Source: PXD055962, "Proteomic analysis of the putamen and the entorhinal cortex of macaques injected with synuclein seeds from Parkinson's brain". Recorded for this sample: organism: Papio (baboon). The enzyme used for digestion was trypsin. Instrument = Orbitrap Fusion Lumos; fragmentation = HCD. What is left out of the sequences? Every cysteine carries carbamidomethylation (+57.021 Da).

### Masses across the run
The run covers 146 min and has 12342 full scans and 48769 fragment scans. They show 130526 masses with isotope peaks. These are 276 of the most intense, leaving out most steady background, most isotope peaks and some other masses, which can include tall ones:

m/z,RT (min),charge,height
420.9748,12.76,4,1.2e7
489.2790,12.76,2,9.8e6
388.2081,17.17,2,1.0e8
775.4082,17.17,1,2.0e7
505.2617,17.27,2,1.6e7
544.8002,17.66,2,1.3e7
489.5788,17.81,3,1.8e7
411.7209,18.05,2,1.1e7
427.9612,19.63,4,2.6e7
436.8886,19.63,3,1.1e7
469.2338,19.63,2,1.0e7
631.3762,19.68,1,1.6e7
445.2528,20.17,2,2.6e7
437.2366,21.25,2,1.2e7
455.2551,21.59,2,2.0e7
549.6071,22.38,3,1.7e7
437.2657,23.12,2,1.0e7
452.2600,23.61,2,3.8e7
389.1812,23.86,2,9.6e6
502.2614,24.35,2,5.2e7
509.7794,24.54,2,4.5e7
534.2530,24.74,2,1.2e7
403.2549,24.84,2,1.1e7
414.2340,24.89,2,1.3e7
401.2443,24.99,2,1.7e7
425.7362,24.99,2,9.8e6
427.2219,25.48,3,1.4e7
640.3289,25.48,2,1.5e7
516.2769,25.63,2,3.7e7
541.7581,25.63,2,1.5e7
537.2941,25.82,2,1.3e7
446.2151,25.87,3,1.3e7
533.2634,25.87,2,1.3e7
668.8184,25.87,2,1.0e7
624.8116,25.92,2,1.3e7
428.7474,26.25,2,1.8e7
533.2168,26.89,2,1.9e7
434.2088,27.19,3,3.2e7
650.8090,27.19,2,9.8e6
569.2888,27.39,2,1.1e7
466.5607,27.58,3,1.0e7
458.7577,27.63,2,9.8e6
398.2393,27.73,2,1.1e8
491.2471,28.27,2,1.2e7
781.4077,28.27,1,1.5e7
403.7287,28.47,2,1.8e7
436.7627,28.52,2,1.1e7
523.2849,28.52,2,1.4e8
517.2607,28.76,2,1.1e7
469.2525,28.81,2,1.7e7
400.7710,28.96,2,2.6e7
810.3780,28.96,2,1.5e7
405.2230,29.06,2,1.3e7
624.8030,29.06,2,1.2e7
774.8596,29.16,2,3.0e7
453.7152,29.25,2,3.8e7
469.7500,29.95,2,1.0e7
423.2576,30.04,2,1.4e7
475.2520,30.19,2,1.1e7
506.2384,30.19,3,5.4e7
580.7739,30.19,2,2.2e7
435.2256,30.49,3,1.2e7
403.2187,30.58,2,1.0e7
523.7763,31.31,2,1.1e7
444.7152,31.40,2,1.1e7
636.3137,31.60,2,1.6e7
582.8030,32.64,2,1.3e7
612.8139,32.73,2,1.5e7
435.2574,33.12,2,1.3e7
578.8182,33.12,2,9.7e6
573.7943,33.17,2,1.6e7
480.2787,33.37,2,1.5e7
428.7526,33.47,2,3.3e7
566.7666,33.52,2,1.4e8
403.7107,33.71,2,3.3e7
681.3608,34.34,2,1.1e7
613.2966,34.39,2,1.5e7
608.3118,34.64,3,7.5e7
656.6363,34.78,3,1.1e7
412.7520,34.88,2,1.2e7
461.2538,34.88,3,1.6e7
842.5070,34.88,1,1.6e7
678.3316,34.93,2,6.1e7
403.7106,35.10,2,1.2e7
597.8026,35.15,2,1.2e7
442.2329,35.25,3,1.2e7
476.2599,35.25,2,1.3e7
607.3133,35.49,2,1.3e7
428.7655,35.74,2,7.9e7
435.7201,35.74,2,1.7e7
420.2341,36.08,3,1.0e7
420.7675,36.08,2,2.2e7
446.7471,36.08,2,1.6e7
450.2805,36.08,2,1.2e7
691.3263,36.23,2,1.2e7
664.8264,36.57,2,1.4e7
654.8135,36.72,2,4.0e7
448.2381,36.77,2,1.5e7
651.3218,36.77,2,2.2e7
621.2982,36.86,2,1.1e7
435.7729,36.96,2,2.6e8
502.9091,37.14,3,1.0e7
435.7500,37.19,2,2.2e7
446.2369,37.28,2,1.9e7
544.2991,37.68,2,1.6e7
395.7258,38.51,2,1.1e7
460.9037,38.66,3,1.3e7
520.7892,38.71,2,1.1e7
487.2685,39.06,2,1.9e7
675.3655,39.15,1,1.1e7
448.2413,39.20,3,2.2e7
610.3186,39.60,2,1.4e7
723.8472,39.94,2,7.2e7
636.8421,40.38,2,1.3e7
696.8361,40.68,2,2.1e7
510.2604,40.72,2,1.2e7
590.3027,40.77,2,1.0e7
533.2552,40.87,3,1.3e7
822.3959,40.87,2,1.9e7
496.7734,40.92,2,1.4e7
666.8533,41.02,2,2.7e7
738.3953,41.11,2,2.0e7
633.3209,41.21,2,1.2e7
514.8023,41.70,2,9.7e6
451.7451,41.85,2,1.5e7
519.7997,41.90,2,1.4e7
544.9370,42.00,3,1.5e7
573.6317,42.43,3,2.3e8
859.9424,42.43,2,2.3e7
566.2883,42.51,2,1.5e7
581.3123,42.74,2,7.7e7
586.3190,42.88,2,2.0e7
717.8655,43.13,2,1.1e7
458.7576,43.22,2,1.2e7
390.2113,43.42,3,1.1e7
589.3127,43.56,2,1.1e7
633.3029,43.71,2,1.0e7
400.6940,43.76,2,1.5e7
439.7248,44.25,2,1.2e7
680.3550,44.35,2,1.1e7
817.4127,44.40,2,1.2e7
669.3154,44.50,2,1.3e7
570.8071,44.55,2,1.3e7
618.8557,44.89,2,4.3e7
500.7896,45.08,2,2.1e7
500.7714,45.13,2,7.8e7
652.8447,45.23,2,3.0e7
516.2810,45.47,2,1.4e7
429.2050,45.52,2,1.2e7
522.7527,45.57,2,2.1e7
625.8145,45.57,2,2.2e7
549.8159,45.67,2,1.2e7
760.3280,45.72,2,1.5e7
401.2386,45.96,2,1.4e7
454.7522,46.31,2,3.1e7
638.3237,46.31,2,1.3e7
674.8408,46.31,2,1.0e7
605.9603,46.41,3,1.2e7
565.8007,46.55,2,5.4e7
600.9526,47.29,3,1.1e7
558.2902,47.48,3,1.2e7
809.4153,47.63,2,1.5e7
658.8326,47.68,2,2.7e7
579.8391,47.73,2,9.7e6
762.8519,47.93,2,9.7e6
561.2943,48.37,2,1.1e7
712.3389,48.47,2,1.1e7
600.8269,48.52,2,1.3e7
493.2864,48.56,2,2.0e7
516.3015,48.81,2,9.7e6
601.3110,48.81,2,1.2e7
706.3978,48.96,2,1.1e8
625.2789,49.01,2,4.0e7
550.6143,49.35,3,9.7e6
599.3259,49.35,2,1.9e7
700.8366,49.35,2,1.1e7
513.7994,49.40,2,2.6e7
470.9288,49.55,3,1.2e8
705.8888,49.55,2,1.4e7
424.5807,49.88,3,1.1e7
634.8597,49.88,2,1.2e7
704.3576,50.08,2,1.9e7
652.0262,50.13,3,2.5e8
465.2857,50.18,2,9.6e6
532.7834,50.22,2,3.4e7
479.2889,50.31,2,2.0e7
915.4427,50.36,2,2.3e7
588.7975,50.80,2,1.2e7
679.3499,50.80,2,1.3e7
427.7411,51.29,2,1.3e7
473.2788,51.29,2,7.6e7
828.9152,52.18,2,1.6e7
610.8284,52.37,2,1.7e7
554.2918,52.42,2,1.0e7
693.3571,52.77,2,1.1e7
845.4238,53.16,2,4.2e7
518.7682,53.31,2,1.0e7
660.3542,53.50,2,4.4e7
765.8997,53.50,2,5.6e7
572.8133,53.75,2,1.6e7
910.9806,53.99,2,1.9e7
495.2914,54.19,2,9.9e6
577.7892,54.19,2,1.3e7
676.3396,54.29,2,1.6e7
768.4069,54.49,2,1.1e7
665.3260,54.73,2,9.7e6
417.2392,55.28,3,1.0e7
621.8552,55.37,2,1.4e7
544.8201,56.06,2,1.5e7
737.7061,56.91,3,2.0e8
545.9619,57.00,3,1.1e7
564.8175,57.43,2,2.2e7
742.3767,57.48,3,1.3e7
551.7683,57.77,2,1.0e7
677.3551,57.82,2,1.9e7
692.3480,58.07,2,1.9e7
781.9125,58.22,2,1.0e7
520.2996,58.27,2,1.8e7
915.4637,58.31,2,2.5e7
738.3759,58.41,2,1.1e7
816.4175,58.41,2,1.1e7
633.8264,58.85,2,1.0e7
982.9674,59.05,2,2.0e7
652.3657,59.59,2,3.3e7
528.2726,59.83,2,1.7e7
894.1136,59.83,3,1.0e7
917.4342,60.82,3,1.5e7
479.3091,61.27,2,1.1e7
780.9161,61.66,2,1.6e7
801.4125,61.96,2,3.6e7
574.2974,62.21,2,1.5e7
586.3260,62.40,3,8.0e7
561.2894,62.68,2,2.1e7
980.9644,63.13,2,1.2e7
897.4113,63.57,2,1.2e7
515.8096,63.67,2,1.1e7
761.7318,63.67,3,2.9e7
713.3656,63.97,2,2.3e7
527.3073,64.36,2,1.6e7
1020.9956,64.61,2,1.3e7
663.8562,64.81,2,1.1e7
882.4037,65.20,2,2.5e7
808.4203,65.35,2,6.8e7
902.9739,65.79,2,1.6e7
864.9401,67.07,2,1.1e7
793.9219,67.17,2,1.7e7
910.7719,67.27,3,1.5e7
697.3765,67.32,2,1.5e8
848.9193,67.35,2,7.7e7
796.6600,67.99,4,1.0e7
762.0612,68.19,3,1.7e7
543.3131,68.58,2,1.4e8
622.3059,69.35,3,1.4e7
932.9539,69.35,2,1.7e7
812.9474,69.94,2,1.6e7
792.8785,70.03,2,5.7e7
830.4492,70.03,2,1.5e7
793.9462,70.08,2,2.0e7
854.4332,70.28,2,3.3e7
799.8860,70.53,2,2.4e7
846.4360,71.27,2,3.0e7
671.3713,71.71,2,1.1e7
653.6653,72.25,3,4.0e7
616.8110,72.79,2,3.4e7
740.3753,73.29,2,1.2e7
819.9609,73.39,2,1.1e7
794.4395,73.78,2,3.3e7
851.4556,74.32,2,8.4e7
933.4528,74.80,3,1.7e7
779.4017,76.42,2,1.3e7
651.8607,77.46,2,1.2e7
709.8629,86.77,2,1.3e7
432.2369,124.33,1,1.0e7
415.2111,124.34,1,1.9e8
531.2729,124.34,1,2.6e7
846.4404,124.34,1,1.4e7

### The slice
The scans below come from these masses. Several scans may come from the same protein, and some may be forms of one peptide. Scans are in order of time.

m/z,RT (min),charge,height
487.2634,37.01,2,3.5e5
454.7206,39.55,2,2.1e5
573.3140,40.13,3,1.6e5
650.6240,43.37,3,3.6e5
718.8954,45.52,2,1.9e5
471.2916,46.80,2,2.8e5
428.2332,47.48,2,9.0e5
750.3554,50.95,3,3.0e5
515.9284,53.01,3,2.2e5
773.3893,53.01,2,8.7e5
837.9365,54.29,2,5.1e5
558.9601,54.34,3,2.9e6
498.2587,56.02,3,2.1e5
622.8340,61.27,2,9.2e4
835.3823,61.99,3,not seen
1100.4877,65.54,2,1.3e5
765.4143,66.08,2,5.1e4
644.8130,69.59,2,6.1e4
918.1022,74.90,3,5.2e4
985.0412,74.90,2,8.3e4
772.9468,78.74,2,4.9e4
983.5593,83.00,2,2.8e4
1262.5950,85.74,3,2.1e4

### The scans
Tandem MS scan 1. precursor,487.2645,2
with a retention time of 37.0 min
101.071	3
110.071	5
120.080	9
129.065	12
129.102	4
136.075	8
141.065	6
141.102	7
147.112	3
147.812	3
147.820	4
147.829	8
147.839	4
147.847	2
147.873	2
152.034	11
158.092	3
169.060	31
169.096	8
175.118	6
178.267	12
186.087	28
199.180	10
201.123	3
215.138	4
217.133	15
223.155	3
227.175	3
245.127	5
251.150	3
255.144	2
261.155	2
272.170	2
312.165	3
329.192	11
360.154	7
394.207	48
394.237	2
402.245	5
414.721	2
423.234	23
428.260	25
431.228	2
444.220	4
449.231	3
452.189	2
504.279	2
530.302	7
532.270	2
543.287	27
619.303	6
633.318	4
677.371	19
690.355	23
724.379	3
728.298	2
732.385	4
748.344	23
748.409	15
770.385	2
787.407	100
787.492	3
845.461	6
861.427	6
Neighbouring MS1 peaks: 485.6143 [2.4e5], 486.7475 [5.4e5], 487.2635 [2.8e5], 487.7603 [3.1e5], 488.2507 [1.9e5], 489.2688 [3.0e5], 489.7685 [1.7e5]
Candidates, best first:
1) GAPAFQLNR | 99%
Annotated peaks:
423.234	y7++
677.371	y5
748.409	y6
129.065	b2
120.080	F immonium
530.302	y4
845.461	y7
175.118	y1
402.245	y3
444.220	b5
158.092	y1-NH3
101.071	a2
414.721	y7-NH3++
Likely interfering peptide: GQPFDVGPR (2+), giving b2 186.087, y2 272.170, y3 329.192, y4 428.260, y5 543.287, y6 690.355, y7 787.407

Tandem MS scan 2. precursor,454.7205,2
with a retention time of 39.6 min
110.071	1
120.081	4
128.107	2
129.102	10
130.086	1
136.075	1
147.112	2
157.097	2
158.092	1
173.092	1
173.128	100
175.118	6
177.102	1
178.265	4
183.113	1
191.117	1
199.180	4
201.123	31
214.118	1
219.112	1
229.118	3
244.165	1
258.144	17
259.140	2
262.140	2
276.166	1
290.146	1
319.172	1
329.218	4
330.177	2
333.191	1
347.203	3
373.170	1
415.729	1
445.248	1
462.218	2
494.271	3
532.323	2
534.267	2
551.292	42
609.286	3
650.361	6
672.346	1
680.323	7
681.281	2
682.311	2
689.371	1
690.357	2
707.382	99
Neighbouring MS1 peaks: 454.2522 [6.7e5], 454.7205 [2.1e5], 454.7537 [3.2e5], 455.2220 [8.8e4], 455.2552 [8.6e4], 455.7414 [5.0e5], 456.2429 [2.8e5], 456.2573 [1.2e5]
Candidates, best first:
1) DLAFAEDK | 90%
Annotated peaks:
201.123	a2
129.102	y1-H2O
680.323	y6
120.081	F immonium
229.118	b2
609.286	y5
462.218	y4
147.112	y1
262.140	y2
373.170	y3-H2O
130.086	y1-NH3

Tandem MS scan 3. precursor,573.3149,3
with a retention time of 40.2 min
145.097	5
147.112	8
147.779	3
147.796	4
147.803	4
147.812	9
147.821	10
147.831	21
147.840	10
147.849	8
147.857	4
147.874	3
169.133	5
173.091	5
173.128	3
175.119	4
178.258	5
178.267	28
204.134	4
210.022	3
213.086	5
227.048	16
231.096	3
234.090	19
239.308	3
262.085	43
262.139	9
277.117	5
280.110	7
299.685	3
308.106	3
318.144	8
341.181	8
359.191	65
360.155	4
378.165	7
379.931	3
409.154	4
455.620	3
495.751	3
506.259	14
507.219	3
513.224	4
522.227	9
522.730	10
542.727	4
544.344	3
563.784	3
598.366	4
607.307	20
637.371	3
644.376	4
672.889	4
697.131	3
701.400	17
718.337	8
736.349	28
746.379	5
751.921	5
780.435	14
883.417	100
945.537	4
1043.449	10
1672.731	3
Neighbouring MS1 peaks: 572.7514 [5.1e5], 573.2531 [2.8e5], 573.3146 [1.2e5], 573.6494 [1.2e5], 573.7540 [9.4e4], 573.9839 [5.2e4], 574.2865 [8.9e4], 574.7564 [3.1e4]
Candidates, best first:
1) ASGTGGPPRPEIPVGAVR | 90%
Annotated peaks:
701.400	y14++
780.435	y16++
751.921	y15++
644.376	y12++
672.889	y13++
598.366	y6
175.119	y1
299.685	y6++
Likely interfering peptide: TCFETFPDK (2+), giving y1 147.112, b2 262.085, y2 262.139, y3 359.191, b3 409.154, y4 506.259, y5 607.307, y6 736.349, y7 883.417, y8 1043.449

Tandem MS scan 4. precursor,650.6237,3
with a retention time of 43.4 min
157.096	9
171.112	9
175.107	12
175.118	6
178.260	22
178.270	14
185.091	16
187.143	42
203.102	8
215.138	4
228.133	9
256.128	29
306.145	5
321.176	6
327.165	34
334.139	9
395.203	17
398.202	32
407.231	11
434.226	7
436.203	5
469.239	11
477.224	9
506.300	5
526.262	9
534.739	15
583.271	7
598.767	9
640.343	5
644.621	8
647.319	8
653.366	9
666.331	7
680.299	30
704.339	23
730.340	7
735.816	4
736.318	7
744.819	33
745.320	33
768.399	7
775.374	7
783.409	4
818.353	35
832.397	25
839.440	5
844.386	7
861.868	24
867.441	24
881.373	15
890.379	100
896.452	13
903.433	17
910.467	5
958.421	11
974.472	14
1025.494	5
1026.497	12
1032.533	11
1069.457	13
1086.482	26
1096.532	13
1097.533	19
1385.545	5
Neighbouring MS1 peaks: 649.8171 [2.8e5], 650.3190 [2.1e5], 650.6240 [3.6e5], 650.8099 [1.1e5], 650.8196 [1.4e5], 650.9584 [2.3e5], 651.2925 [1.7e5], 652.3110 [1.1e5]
Candidates, best first:
1) GLGSFEYQDTADRDYGR | 99%
Annotated peaks:
890.379	y15++
818.353	y13++
745.320	y12++ isotope
744.819	y12++
680.299	y11++
861.868	y14++
395.203	y3
881.373	y15-H2O++
534.739	y9++
171.112	b2
598.767	y10++
477.224	y8++
228.133	b3
644.621	precursor-H2O+++
666.331	y5
736.318	y12-H2O++ isotope
175.118	y1
735.816	y12-H2O++
Likely interfering peptide: TIQNNFFDSSK (2+), giving b2 215.138, y3 321.176, y4 436.203, y5 583.271, y6 730.340, y7 844.386, y8 958.421, y9 1086.482

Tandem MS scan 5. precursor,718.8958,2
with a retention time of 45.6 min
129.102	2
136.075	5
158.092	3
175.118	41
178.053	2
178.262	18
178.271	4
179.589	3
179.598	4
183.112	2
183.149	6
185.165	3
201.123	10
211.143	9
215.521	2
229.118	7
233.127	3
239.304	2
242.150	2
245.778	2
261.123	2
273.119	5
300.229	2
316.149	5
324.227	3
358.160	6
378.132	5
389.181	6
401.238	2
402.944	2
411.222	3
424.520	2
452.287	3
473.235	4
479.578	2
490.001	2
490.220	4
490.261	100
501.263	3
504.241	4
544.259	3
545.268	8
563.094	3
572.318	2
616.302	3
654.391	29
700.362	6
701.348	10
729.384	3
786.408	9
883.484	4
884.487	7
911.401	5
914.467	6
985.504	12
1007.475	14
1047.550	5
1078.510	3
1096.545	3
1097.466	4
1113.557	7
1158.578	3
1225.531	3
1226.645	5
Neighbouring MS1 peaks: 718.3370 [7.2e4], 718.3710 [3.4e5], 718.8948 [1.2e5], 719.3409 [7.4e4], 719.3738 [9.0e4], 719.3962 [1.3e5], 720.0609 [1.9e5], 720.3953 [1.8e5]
Candidates, best first:
1) PLLQAQGLAPSGER | 99%
Annotated peaks:
175.118	y1
985.504	y10
211.143	b2
786.408	y8
545.268	y5
1113.557	y11
914.467	y9
183.149	a2
1226.645	y12
324.227	b3
158.092	y1-NH3
729.384	y7
616.302	y6
452.287	b4
1096.545	y11-NH3
242.150	GLA internal

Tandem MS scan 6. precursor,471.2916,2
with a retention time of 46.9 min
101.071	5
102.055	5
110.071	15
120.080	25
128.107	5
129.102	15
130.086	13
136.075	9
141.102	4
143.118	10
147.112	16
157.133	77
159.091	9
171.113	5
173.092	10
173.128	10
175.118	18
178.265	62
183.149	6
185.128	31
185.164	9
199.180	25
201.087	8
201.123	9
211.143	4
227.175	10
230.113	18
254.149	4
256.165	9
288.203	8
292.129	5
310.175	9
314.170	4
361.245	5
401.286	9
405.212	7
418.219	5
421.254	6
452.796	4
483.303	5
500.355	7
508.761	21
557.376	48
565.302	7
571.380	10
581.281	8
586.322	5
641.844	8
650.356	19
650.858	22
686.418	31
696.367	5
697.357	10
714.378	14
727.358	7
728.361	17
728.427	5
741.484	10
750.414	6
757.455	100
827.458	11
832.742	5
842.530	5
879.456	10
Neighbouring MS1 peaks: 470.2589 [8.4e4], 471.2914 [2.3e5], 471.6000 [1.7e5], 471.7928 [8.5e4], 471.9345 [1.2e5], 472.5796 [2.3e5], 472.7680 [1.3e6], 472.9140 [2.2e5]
Candidates, best first:
1) ALAEGVLLR | 99%
Annotated peaks:
757.455	y7
157.133	a2
557.376	y5
185.128	b2
686.418	y6
175.118	y1
256.165	b3
401.286	y3
288.203	y2
500.355	y4
102.055	E immonium
314.170	LAE internal

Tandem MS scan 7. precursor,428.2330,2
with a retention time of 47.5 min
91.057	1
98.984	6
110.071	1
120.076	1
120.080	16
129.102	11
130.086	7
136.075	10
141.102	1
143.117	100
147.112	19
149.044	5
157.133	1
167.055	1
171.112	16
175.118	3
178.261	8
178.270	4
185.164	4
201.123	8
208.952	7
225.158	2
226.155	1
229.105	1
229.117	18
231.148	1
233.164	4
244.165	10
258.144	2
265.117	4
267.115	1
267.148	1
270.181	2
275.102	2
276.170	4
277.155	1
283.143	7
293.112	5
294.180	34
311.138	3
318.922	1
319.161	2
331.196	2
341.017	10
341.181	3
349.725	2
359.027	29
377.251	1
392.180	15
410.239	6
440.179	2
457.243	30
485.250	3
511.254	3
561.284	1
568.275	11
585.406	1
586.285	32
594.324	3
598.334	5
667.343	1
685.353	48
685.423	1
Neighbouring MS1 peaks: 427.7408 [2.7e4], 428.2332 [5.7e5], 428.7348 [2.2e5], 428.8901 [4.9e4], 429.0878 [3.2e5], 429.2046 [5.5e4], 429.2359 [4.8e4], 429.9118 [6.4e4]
Candidates, best first:
1) GLVEYFK | 99%
Annotated peaks:
143.117	a2
685.353	y5
294.180	y2
586.285	y4
457.243	y3
147.112	y1
229.117	VE internal
120.080	F immonium
171.112	b2
392.180	VEY internal
129.102	y1-H2O
568.275	y4-H2O
136.075	Y immonium
201.123	VE-CO internal
130.086	y1-NH3
283.143	YF-CO internal
293.112	EY internal
265.117	EY-CO internal
276.170	y2-H2O
311.138	YF internal
270.181	b3
275.102	EY-H2O internal
440.179	EYF internal
277.155	y2-NH3
667.343	y5-H2O

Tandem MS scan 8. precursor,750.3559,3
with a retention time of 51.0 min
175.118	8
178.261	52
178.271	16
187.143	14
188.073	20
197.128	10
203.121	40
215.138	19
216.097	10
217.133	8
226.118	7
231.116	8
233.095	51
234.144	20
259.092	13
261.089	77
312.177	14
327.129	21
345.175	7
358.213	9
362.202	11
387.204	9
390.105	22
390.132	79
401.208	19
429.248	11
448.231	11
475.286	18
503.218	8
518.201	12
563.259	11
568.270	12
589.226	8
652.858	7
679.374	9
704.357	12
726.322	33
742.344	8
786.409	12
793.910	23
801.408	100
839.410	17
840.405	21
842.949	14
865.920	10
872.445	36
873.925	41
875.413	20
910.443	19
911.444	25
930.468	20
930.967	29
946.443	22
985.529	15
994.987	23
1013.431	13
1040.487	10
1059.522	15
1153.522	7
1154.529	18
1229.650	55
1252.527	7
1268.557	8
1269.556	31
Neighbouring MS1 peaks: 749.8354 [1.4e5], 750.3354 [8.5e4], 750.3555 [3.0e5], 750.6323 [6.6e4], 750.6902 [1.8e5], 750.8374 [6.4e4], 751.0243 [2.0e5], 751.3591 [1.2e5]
Candidates, best first:
1) MEEICGGDKPFLAPNDLQSK | 99%
Annotated peaks:
801.408	y7
390.132	b3
261.089	b2
1229.650	y11
233.095	a2
873.925	y16++
872.445	y8
930.967	y17++ isotope
994.987	y18++
793.910	y15++
390.105	CGGD internal
327.129	PND internal
930.468	y17++
234.144	y2
401.208	y7++
475.286	y4
985.529	y9
259.092	EE internal
568.270	PNDLQ internal
704.357	y6
362.202	y3
429.248	PFLA internal
216.097	QS internal
358.213	PFL internal
679.374	y12++
503.218	b4
345.175	y3-NH3

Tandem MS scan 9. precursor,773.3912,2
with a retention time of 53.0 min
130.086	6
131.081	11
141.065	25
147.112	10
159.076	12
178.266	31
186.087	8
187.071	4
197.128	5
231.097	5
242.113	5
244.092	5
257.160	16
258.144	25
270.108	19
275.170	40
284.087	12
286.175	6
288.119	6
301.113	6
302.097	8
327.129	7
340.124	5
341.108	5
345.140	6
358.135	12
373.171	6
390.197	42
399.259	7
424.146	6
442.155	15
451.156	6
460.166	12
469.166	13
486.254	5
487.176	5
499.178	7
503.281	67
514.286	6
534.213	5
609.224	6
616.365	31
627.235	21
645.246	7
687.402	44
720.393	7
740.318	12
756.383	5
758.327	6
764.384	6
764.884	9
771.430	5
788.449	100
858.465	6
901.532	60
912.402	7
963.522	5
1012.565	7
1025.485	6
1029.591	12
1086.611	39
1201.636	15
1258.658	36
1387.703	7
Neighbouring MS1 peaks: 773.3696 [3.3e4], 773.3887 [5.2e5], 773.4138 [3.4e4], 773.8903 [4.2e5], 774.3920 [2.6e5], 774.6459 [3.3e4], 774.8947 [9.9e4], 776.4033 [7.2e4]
Candidates, best first:
1) GTEGDGQITAILDQK | 99%
Annotated peaks:
788.449	y7
503.281	y4
901.532	y8
687.402	y6
390.197	y3
275.170	y2
1086.611	y10
1258.658	y12
616.365	y5
258.144	y2-NH3
141.065	b2-H2O
627.235	b7-H2O
270.108	b3-H2O
257.160	y2-H2O
442.155	b5-H2O
1201.636	y11
159.076	b2
460.166	b5
358.135	GDGQ internal
284.087	EGD-H2O internal
740.318	b8-H2O
1029.591	y9
131.081	a2
147.112	y1
764.884	precursor-H2O++ isotope
302.097	EGD internal
186.087	GQ internal
912.402	b10-H2O
1387.703	y13
499.178	b6-H2O
1012.565	y9-NH3
645.246	b7
399.259	ITAI internal
327.129	b4-H2O
1025.485	b11-H2O
130.086	y1-NH3
345.140	b4
758.327	b8
301.113	DGQ internal
288.119	b3
764.384	precursor-H2O++
286.175	ITA internal
373.171	y3-NH3
486.254	y4-NH3
244.092	DQ internal
771.430	y7-NH3
231.097	TE internal
187.071	EG internal

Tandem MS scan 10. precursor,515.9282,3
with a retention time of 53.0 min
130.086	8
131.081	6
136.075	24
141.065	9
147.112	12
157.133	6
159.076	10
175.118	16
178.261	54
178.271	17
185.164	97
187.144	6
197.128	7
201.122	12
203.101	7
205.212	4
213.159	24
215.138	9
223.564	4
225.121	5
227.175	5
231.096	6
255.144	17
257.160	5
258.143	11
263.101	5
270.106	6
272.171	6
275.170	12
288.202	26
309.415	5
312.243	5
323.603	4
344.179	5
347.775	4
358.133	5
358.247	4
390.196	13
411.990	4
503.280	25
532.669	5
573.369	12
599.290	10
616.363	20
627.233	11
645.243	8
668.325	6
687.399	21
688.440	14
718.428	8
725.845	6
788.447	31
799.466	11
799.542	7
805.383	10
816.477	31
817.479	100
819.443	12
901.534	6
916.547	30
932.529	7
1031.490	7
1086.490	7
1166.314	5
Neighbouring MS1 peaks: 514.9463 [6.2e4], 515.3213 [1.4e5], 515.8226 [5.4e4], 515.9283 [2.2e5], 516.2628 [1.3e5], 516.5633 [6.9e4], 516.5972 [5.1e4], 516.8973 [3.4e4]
The same neutral mass as scan 9, in a different charge state and at about the same time. The peaks in common include that scan's y1, y2, y3, y4, y5, y6, y7 and y8.
Candidates, best first:
1) GTEGDGQITAILDQK | 99%
Annotated peaks:
788.447	y7
503.280	y4
687.399	y6
616.363	y5
390.196	y3
147.112	y1
275.170	y2
627.233	b7-H2O
258.143	y2-NH3
159.076	b2
141.065	b2-H2O
645.243	b7
130.086	y1-NH3
270.106	b3-H2O
131.081	a2
901.534	y8
257.160	y2-H2O
358.133	GDGQ internal

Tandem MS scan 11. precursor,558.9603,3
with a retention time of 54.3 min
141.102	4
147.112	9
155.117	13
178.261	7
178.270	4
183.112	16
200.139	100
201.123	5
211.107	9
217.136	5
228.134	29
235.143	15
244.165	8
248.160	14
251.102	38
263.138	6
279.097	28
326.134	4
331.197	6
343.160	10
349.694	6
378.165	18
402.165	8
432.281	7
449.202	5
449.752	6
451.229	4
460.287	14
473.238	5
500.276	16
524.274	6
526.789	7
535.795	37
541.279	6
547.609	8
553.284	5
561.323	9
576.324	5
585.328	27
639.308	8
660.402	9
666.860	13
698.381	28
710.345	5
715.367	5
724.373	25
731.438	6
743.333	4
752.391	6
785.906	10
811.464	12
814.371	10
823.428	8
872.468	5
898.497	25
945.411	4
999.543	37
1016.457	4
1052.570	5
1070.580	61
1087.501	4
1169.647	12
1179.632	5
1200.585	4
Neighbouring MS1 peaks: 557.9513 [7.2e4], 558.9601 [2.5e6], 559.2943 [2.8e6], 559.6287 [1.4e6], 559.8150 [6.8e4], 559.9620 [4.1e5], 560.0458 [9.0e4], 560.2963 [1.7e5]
Candidates, best first:
1) NLDYVATSIHEAITK | 99%
Annotated peaks:
200.139	a2
1070.580	y10
251.102	DY-CO internal
999.543	y9
535.795	y10++
228.134	b2
698.381	y6
279.097	DY internal
585.328	y11++
898.497	y8
724.373	y13++
378.165	DYV internal
183.112	SI-H2O internal
500.276	y9++
235.143	YV-CO internal
248.160	y2
666.860	y12++
811.464	y7
1169.647	y11
343.160	b3
561.323	y5
211.107	b2-NH3
147.112	y1
432.281	y4
526.789	y10-H2O++
449.752	y8++
349.694	y6++
263.138	YV internal
1052.570	y10-H2O
576.324	y11-H2O++
201.123	SI internal
715.367	y13-H2O++
449.202	DYVA internal
553.284	precursor-NH3+++
326.134	b3-NH3
451.229	IHEA internal
Likely interfering peptide: FSHEEIAMATVTALR (3+), giving y4 460.287, y6 660.402, y7 731.438, b6 743.333, b7 814.371, b8 945.411

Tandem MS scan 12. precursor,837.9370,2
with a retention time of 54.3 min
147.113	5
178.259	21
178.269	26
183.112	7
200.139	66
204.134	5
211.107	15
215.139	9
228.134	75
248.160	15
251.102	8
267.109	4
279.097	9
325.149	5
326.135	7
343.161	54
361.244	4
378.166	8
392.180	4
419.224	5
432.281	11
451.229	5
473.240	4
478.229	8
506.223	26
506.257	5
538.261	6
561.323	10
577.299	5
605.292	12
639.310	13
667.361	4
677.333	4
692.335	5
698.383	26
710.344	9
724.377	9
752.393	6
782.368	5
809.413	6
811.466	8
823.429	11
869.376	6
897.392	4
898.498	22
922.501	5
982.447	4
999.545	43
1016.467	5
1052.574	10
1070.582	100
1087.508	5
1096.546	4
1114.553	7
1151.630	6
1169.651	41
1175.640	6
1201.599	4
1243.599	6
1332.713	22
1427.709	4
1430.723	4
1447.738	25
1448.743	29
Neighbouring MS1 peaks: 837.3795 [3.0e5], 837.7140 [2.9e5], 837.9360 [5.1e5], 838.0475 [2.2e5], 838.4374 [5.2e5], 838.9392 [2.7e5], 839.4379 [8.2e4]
Same neutral mass as scan 11, at another charge and at about the same time. Shared peaks include scan 11's y5, y6, y7, y8, y9, y10, y11 and y13++.
Candidates, best first:
1) NLDYVATSIHEAITK | 99%
Annotated peaks:
1070.582	y10
228.134	b2
200.139	a2
343.161	b3
999.545	y9
1169.651	y11
1448.743	y13 isotope
506.223	b4
698.383	y6
1447.738	y13
898.498	y8
1332.713	y12
248.160	y2
211.107	b2-NH3
605.292	b5
432.281	y4
561.323	y5
1052.574	y10-H2O
279.097	DY internal
724.377	y13++
215.139	IT internal
378.166	DYV internal
811.466	y7
251.102	DY-CO internal
478.229	a4
1114.553	b10
326.135	b3-NH3
1151.630	y11-H2O
1243.599	b11
451.229	IHEA internal
147.113	y1
325.149	b3-H2O
577.299	a5
1427.709	b13
1430.723	y13-NH3
1096.546	b10-H2O
392.180	LDY internal
267.109	HE internal
361.244	y3
Likely interfering peptide: EIETYHNLLEGGQEDFESSGAGK (3+), giving y2 204.134, y5 419.224, y6 506.257, y8 782.368, y9 897.392

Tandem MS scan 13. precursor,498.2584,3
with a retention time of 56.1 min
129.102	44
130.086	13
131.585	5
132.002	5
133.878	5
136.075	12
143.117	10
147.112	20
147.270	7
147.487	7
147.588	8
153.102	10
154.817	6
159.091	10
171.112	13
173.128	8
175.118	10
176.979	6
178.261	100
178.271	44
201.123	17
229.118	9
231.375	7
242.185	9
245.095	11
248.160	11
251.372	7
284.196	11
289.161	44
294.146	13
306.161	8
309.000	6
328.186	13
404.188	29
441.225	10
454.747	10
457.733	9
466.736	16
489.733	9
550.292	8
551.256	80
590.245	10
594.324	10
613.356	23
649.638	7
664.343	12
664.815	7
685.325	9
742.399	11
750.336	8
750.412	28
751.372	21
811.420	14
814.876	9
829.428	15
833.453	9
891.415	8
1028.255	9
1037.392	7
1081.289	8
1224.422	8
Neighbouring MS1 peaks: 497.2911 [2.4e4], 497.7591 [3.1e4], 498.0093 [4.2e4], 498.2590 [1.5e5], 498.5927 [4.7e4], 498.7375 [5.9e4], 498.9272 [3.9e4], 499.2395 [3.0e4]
Candidates, best first:
1) KLEEIESLFDNR | 99%
Annotated peaks:
551.256	y4
289.161	y2
404.188	y3
613.356	b5
751.372	y6
829.428	b7
811.420	b7-H2O
664.343	y5
742.399	b6
175.118	y1
242.185	b2

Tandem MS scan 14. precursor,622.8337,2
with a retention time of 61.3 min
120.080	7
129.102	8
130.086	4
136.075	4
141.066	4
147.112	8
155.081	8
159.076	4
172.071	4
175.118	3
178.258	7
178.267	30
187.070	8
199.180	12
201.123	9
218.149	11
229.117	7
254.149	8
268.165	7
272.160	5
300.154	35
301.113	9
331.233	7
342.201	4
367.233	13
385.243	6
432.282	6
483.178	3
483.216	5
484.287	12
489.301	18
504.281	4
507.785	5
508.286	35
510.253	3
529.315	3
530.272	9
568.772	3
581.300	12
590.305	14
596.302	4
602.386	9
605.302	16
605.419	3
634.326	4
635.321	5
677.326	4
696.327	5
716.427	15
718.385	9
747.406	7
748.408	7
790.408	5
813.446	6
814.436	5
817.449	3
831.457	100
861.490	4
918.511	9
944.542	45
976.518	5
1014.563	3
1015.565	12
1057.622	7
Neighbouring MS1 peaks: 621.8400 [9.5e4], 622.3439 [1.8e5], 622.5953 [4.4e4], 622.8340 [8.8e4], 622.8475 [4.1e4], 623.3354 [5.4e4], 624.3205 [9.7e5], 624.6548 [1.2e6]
Candidates, best first:
1) NGELLLPEGFR | 99%
Annotated peaks:
300.154	GEL internal
605.302	y5
301.113	b3
718.385	y6
120.080	F immonium
814.436	y7-NH3
172.071	b2
510.253	b5-NH3
175.118	y1

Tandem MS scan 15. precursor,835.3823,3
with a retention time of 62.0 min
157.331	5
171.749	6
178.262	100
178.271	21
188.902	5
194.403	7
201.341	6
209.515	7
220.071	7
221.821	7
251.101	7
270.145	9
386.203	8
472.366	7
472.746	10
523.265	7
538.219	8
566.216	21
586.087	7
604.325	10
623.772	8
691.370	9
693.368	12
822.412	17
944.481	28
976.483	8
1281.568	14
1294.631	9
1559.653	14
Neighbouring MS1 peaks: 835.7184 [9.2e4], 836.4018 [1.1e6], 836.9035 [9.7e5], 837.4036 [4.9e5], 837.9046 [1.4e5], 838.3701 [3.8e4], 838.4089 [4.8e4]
Candidates, best first:
1) FREFLESQEDYDPGWSLQEK as its M+1 isotope | 90%
Annotated peaks:
944.481	y8
822.412	b6
1559.653	b12
1281.568	b10
693.368	b5
472.746	y8++
604.325	y5
386.203	y3-H2O

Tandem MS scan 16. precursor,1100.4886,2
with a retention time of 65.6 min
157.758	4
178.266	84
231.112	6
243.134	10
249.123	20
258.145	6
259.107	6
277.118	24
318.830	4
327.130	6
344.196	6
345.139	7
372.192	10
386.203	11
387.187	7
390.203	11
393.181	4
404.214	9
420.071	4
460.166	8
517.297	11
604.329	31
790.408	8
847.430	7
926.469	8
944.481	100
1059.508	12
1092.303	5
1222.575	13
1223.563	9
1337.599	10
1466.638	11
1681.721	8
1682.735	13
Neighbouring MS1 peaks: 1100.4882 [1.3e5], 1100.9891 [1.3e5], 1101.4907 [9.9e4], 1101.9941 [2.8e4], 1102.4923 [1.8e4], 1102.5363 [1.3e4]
Candidates, best first:
1) EFLESQEDYDPGWSLQEK | 99%
Annotated peaks:
944.481	y8
604.329	y5
277.118	b2
249.123	a2
1222.575	y10
1682.735	y14 isotope
1059.508	y9
386.203	y3-H2O
517.297	y4
1466.638	y12
390.203	b3
372.192	b3-H2O
243.134	LE internal
1337.599	y11
404.214	y3
926.469	y8-H2O
1681.721	y14
790.408	y6
460.166	SQED internal
847.430	y7
345.139	ESQ internal
387.187	y3-NH3
259.107	b2-H2O
327.130	ESQ-H2O internal
258.145	y2-H2O

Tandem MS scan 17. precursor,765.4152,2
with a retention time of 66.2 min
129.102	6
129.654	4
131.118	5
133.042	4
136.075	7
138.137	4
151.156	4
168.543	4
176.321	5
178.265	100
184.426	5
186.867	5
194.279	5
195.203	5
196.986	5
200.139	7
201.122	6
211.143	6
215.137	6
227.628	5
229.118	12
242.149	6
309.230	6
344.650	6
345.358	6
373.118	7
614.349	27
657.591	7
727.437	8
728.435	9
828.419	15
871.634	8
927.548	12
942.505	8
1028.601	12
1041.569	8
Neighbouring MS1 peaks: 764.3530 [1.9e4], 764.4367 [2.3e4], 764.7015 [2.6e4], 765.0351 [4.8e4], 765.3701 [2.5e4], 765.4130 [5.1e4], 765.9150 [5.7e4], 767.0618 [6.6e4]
Candidates, best first:
1) LDLCTTVLPQIEK | 90%
Annotated peaks:
614.349	y5
229.118	b2
1028.601	y9
927.548	y8
727.437	y6
201.122	a2
129.102	y1-H2O
133.042	C(cam) immonium

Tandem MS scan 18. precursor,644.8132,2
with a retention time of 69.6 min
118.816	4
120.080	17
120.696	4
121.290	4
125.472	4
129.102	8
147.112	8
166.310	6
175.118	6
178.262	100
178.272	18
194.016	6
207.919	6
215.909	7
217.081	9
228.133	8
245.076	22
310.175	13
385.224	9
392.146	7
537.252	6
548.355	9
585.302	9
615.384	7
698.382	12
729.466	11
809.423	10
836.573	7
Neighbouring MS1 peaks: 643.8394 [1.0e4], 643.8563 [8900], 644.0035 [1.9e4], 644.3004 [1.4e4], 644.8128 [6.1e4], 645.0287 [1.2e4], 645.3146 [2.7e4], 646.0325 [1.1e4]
Candidates, best first:
1) DEFAQLFQYK | 99%
Annotated peaks:
245.076	b2
120.080	F immonium
310.175	y2
698.382	y5
809.423	y6-NH3
217.081	a2
585.302	y4
129.102	y1-H2O
147.112	y1
392.146	b3

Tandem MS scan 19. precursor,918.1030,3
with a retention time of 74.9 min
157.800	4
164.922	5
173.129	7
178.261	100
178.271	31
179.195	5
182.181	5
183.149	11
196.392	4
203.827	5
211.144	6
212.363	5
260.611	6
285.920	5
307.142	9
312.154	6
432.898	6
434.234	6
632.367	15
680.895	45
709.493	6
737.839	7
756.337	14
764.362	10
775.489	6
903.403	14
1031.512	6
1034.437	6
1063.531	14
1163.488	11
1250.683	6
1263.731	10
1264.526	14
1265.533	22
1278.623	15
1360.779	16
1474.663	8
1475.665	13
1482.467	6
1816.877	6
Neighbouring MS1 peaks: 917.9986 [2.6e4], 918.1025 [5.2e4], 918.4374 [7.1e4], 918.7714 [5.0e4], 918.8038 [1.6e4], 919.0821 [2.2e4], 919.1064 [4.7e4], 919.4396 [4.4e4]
Candidates, best first:
1) ISPEDTHLAVSQPLTEMFTNSFCK | 90%
Annotated peaks:
1265.533	y10 isotope
1278.623	b12
1264.526	y10
1063.531	b10
756.337	y6
903.403	y7
1475.665	y12 isotope
1163.488	y9
307.142	y2
1474.663	y12
737.839	y12++
173.129	a2
1034.437	y8

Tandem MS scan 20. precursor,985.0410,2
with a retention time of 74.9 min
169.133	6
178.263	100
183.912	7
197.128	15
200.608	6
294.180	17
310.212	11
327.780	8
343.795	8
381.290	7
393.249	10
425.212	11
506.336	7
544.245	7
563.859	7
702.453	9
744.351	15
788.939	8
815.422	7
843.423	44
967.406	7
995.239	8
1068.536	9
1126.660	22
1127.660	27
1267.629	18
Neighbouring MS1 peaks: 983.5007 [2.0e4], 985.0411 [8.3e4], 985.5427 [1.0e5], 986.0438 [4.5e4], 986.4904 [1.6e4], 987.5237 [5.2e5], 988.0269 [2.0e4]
Candidates, best first:
1) PPSVFSEVPQAQPVLVFK | 90%
Annotated peaks:
843.423	b8
1127.660	y10 isotope
1126.660	y10
1267.629	b12
294.180	y2
744.351	b7
425.212	PQAQ internal
310.212	PVL internal
393.249	y3
702.453	y6
1068.536	b10
506.336	y4

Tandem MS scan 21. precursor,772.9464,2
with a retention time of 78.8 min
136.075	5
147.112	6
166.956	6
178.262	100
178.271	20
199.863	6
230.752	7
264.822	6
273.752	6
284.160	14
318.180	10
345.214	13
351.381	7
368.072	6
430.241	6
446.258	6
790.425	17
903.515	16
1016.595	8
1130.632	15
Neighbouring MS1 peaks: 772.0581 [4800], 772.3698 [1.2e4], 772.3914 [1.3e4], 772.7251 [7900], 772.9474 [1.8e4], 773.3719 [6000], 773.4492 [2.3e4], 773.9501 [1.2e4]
Candidates, best first:
1) STLLNILSGLSTPTK | 99%
Annotated peaks:
790.425	y8
903.515	y9
1130.632	y11
284.160	b3-H2O
345.214	y3
1016.595	y10
147.112	y1
446.258	y4

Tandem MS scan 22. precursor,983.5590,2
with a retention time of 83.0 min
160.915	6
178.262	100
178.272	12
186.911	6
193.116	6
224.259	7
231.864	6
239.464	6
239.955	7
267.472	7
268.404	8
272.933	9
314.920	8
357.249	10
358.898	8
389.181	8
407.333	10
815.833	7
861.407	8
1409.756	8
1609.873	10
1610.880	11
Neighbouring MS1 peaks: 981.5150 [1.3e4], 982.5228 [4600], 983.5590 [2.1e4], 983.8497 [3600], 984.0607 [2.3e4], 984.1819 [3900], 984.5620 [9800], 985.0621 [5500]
Candidates, best first:
1) (-17.03)-QPPYQLRPSLFVLSPIK | 60%
Annotated peaks:
1610.880	b14 isotope
357.249	y3
1609.873	b14
1409.756	b12

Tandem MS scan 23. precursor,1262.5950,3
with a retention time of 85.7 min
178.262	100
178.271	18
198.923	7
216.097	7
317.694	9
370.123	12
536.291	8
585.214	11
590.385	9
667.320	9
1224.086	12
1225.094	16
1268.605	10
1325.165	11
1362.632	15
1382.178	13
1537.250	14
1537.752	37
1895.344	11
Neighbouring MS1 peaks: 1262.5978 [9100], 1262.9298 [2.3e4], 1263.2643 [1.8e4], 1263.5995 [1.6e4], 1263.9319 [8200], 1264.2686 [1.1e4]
Candidates, best first:
1) (-17.03)-QEESQQPLTDLSPAGVTVLGAFGDSPTPTPDHEEPR | 60%
Annotated peaks:
1537.752	y30++ isotope
1362.632	y12
1537.250	y30++
370.123	b3
1224.086	y24++
585.214	b5
667.320	y5

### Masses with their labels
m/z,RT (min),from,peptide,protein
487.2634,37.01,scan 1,GAPAFQLNR,PIANP
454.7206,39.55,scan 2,DLAFAEDK,Protein bassoon (A0A096NDF4)
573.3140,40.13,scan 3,ASGTGGPPRPEIPVGAVR,Protein bassoon (A0A096NDF4)
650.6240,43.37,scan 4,GLGSFEYQDTADRDYGR,Protein bassoon (A0A096NDF4)
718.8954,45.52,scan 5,PLLQAQGLAPSGER,Protein bassoon (A0A096NDF4)
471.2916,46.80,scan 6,ALAEGVLLR,GSS
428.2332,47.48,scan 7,GLVEYFK,ATL1
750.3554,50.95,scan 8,MEEICGGDKPFLAPNDLQSK,ATL1
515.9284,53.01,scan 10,GTEGDGQITAILDQK,RUN and FYVE domain containing 3 (A0A2I3NCK7)
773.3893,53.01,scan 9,GTEGDGQITAILDQK,RUN and FYVE domain containing 3 (A0A2I3NCK7)
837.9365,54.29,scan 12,NLDYVATSIHEAITK,GOT1
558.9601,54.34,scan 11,NLDYVATSIHEAITK,GOT1
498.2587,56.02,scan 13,KLEEIESLFDNR,SLC2A13
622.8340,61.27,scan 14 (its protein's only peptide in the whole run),NGELLLPEGFR,KCTD4 (rests on one peptide)
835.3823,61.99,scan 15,FREFLESQEDYDPGWSLQEK as its M+1 isotope,ARFGAP1
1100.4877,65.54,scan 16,EFLESQEDYDPGWSLQEK,ARFGAP1
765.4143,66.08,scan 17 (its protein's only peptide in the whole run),LDLCTTVLPQIEK,KATNB1 (rests on one peptide)
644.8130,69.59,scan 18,DEFAQLFQYK,ATG9A
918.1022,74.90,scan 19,ISPEDTHLAVSQPLTEMFTNSFCK,SGTB
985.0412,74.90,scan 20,PPSVFSEVPQAQPVLVFK,GOT1
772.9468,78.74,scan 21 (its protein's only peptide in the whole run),STLLNILSGLSTPTK,ABCA8 (rests on one peptide)
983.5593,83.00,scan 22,(-17.03)-QPPYQLRPSLFVLSPIK (uncertain),"SYNPO, if the peptide is right"
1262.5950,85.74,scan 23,(-17.03)-QEESQQPLTDLSPAGVTVLGAFGDSPTPTPDHEEPR (uncertain),"PIANP, if the peptide is right"

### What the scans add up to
- Scans 2, 3, 4 and 5: 4 peptides of Protein bassoon (A0A096NDF4, Papio anubis). These scans cover residues 83-96, 574-590, 628-635 and 1643-1660 of its 2248 residues.
- Scans 7 and 8: 2 peptides of Atlastin-1 (ATL1, A0A2I3LHZ9, Papio anubis). These scans cover residues 324-330 and 371-390 of its 558 residues.
- Scans 11, 12 and 20: 2 peptides of Aspartate aminotransferase (GOT1, A0A096P648, Papio anubis). These scans cover residues 3-20 and 397-411 of its 413 residues.
- Scans 15 and 16: 2 peptides of ADP-ribosylation factor GTPase-activating protein 1 (ARFGAP1, A0A2I3MLM4, Papio anubis). These scans cover residues 83-102 of its 416 residues.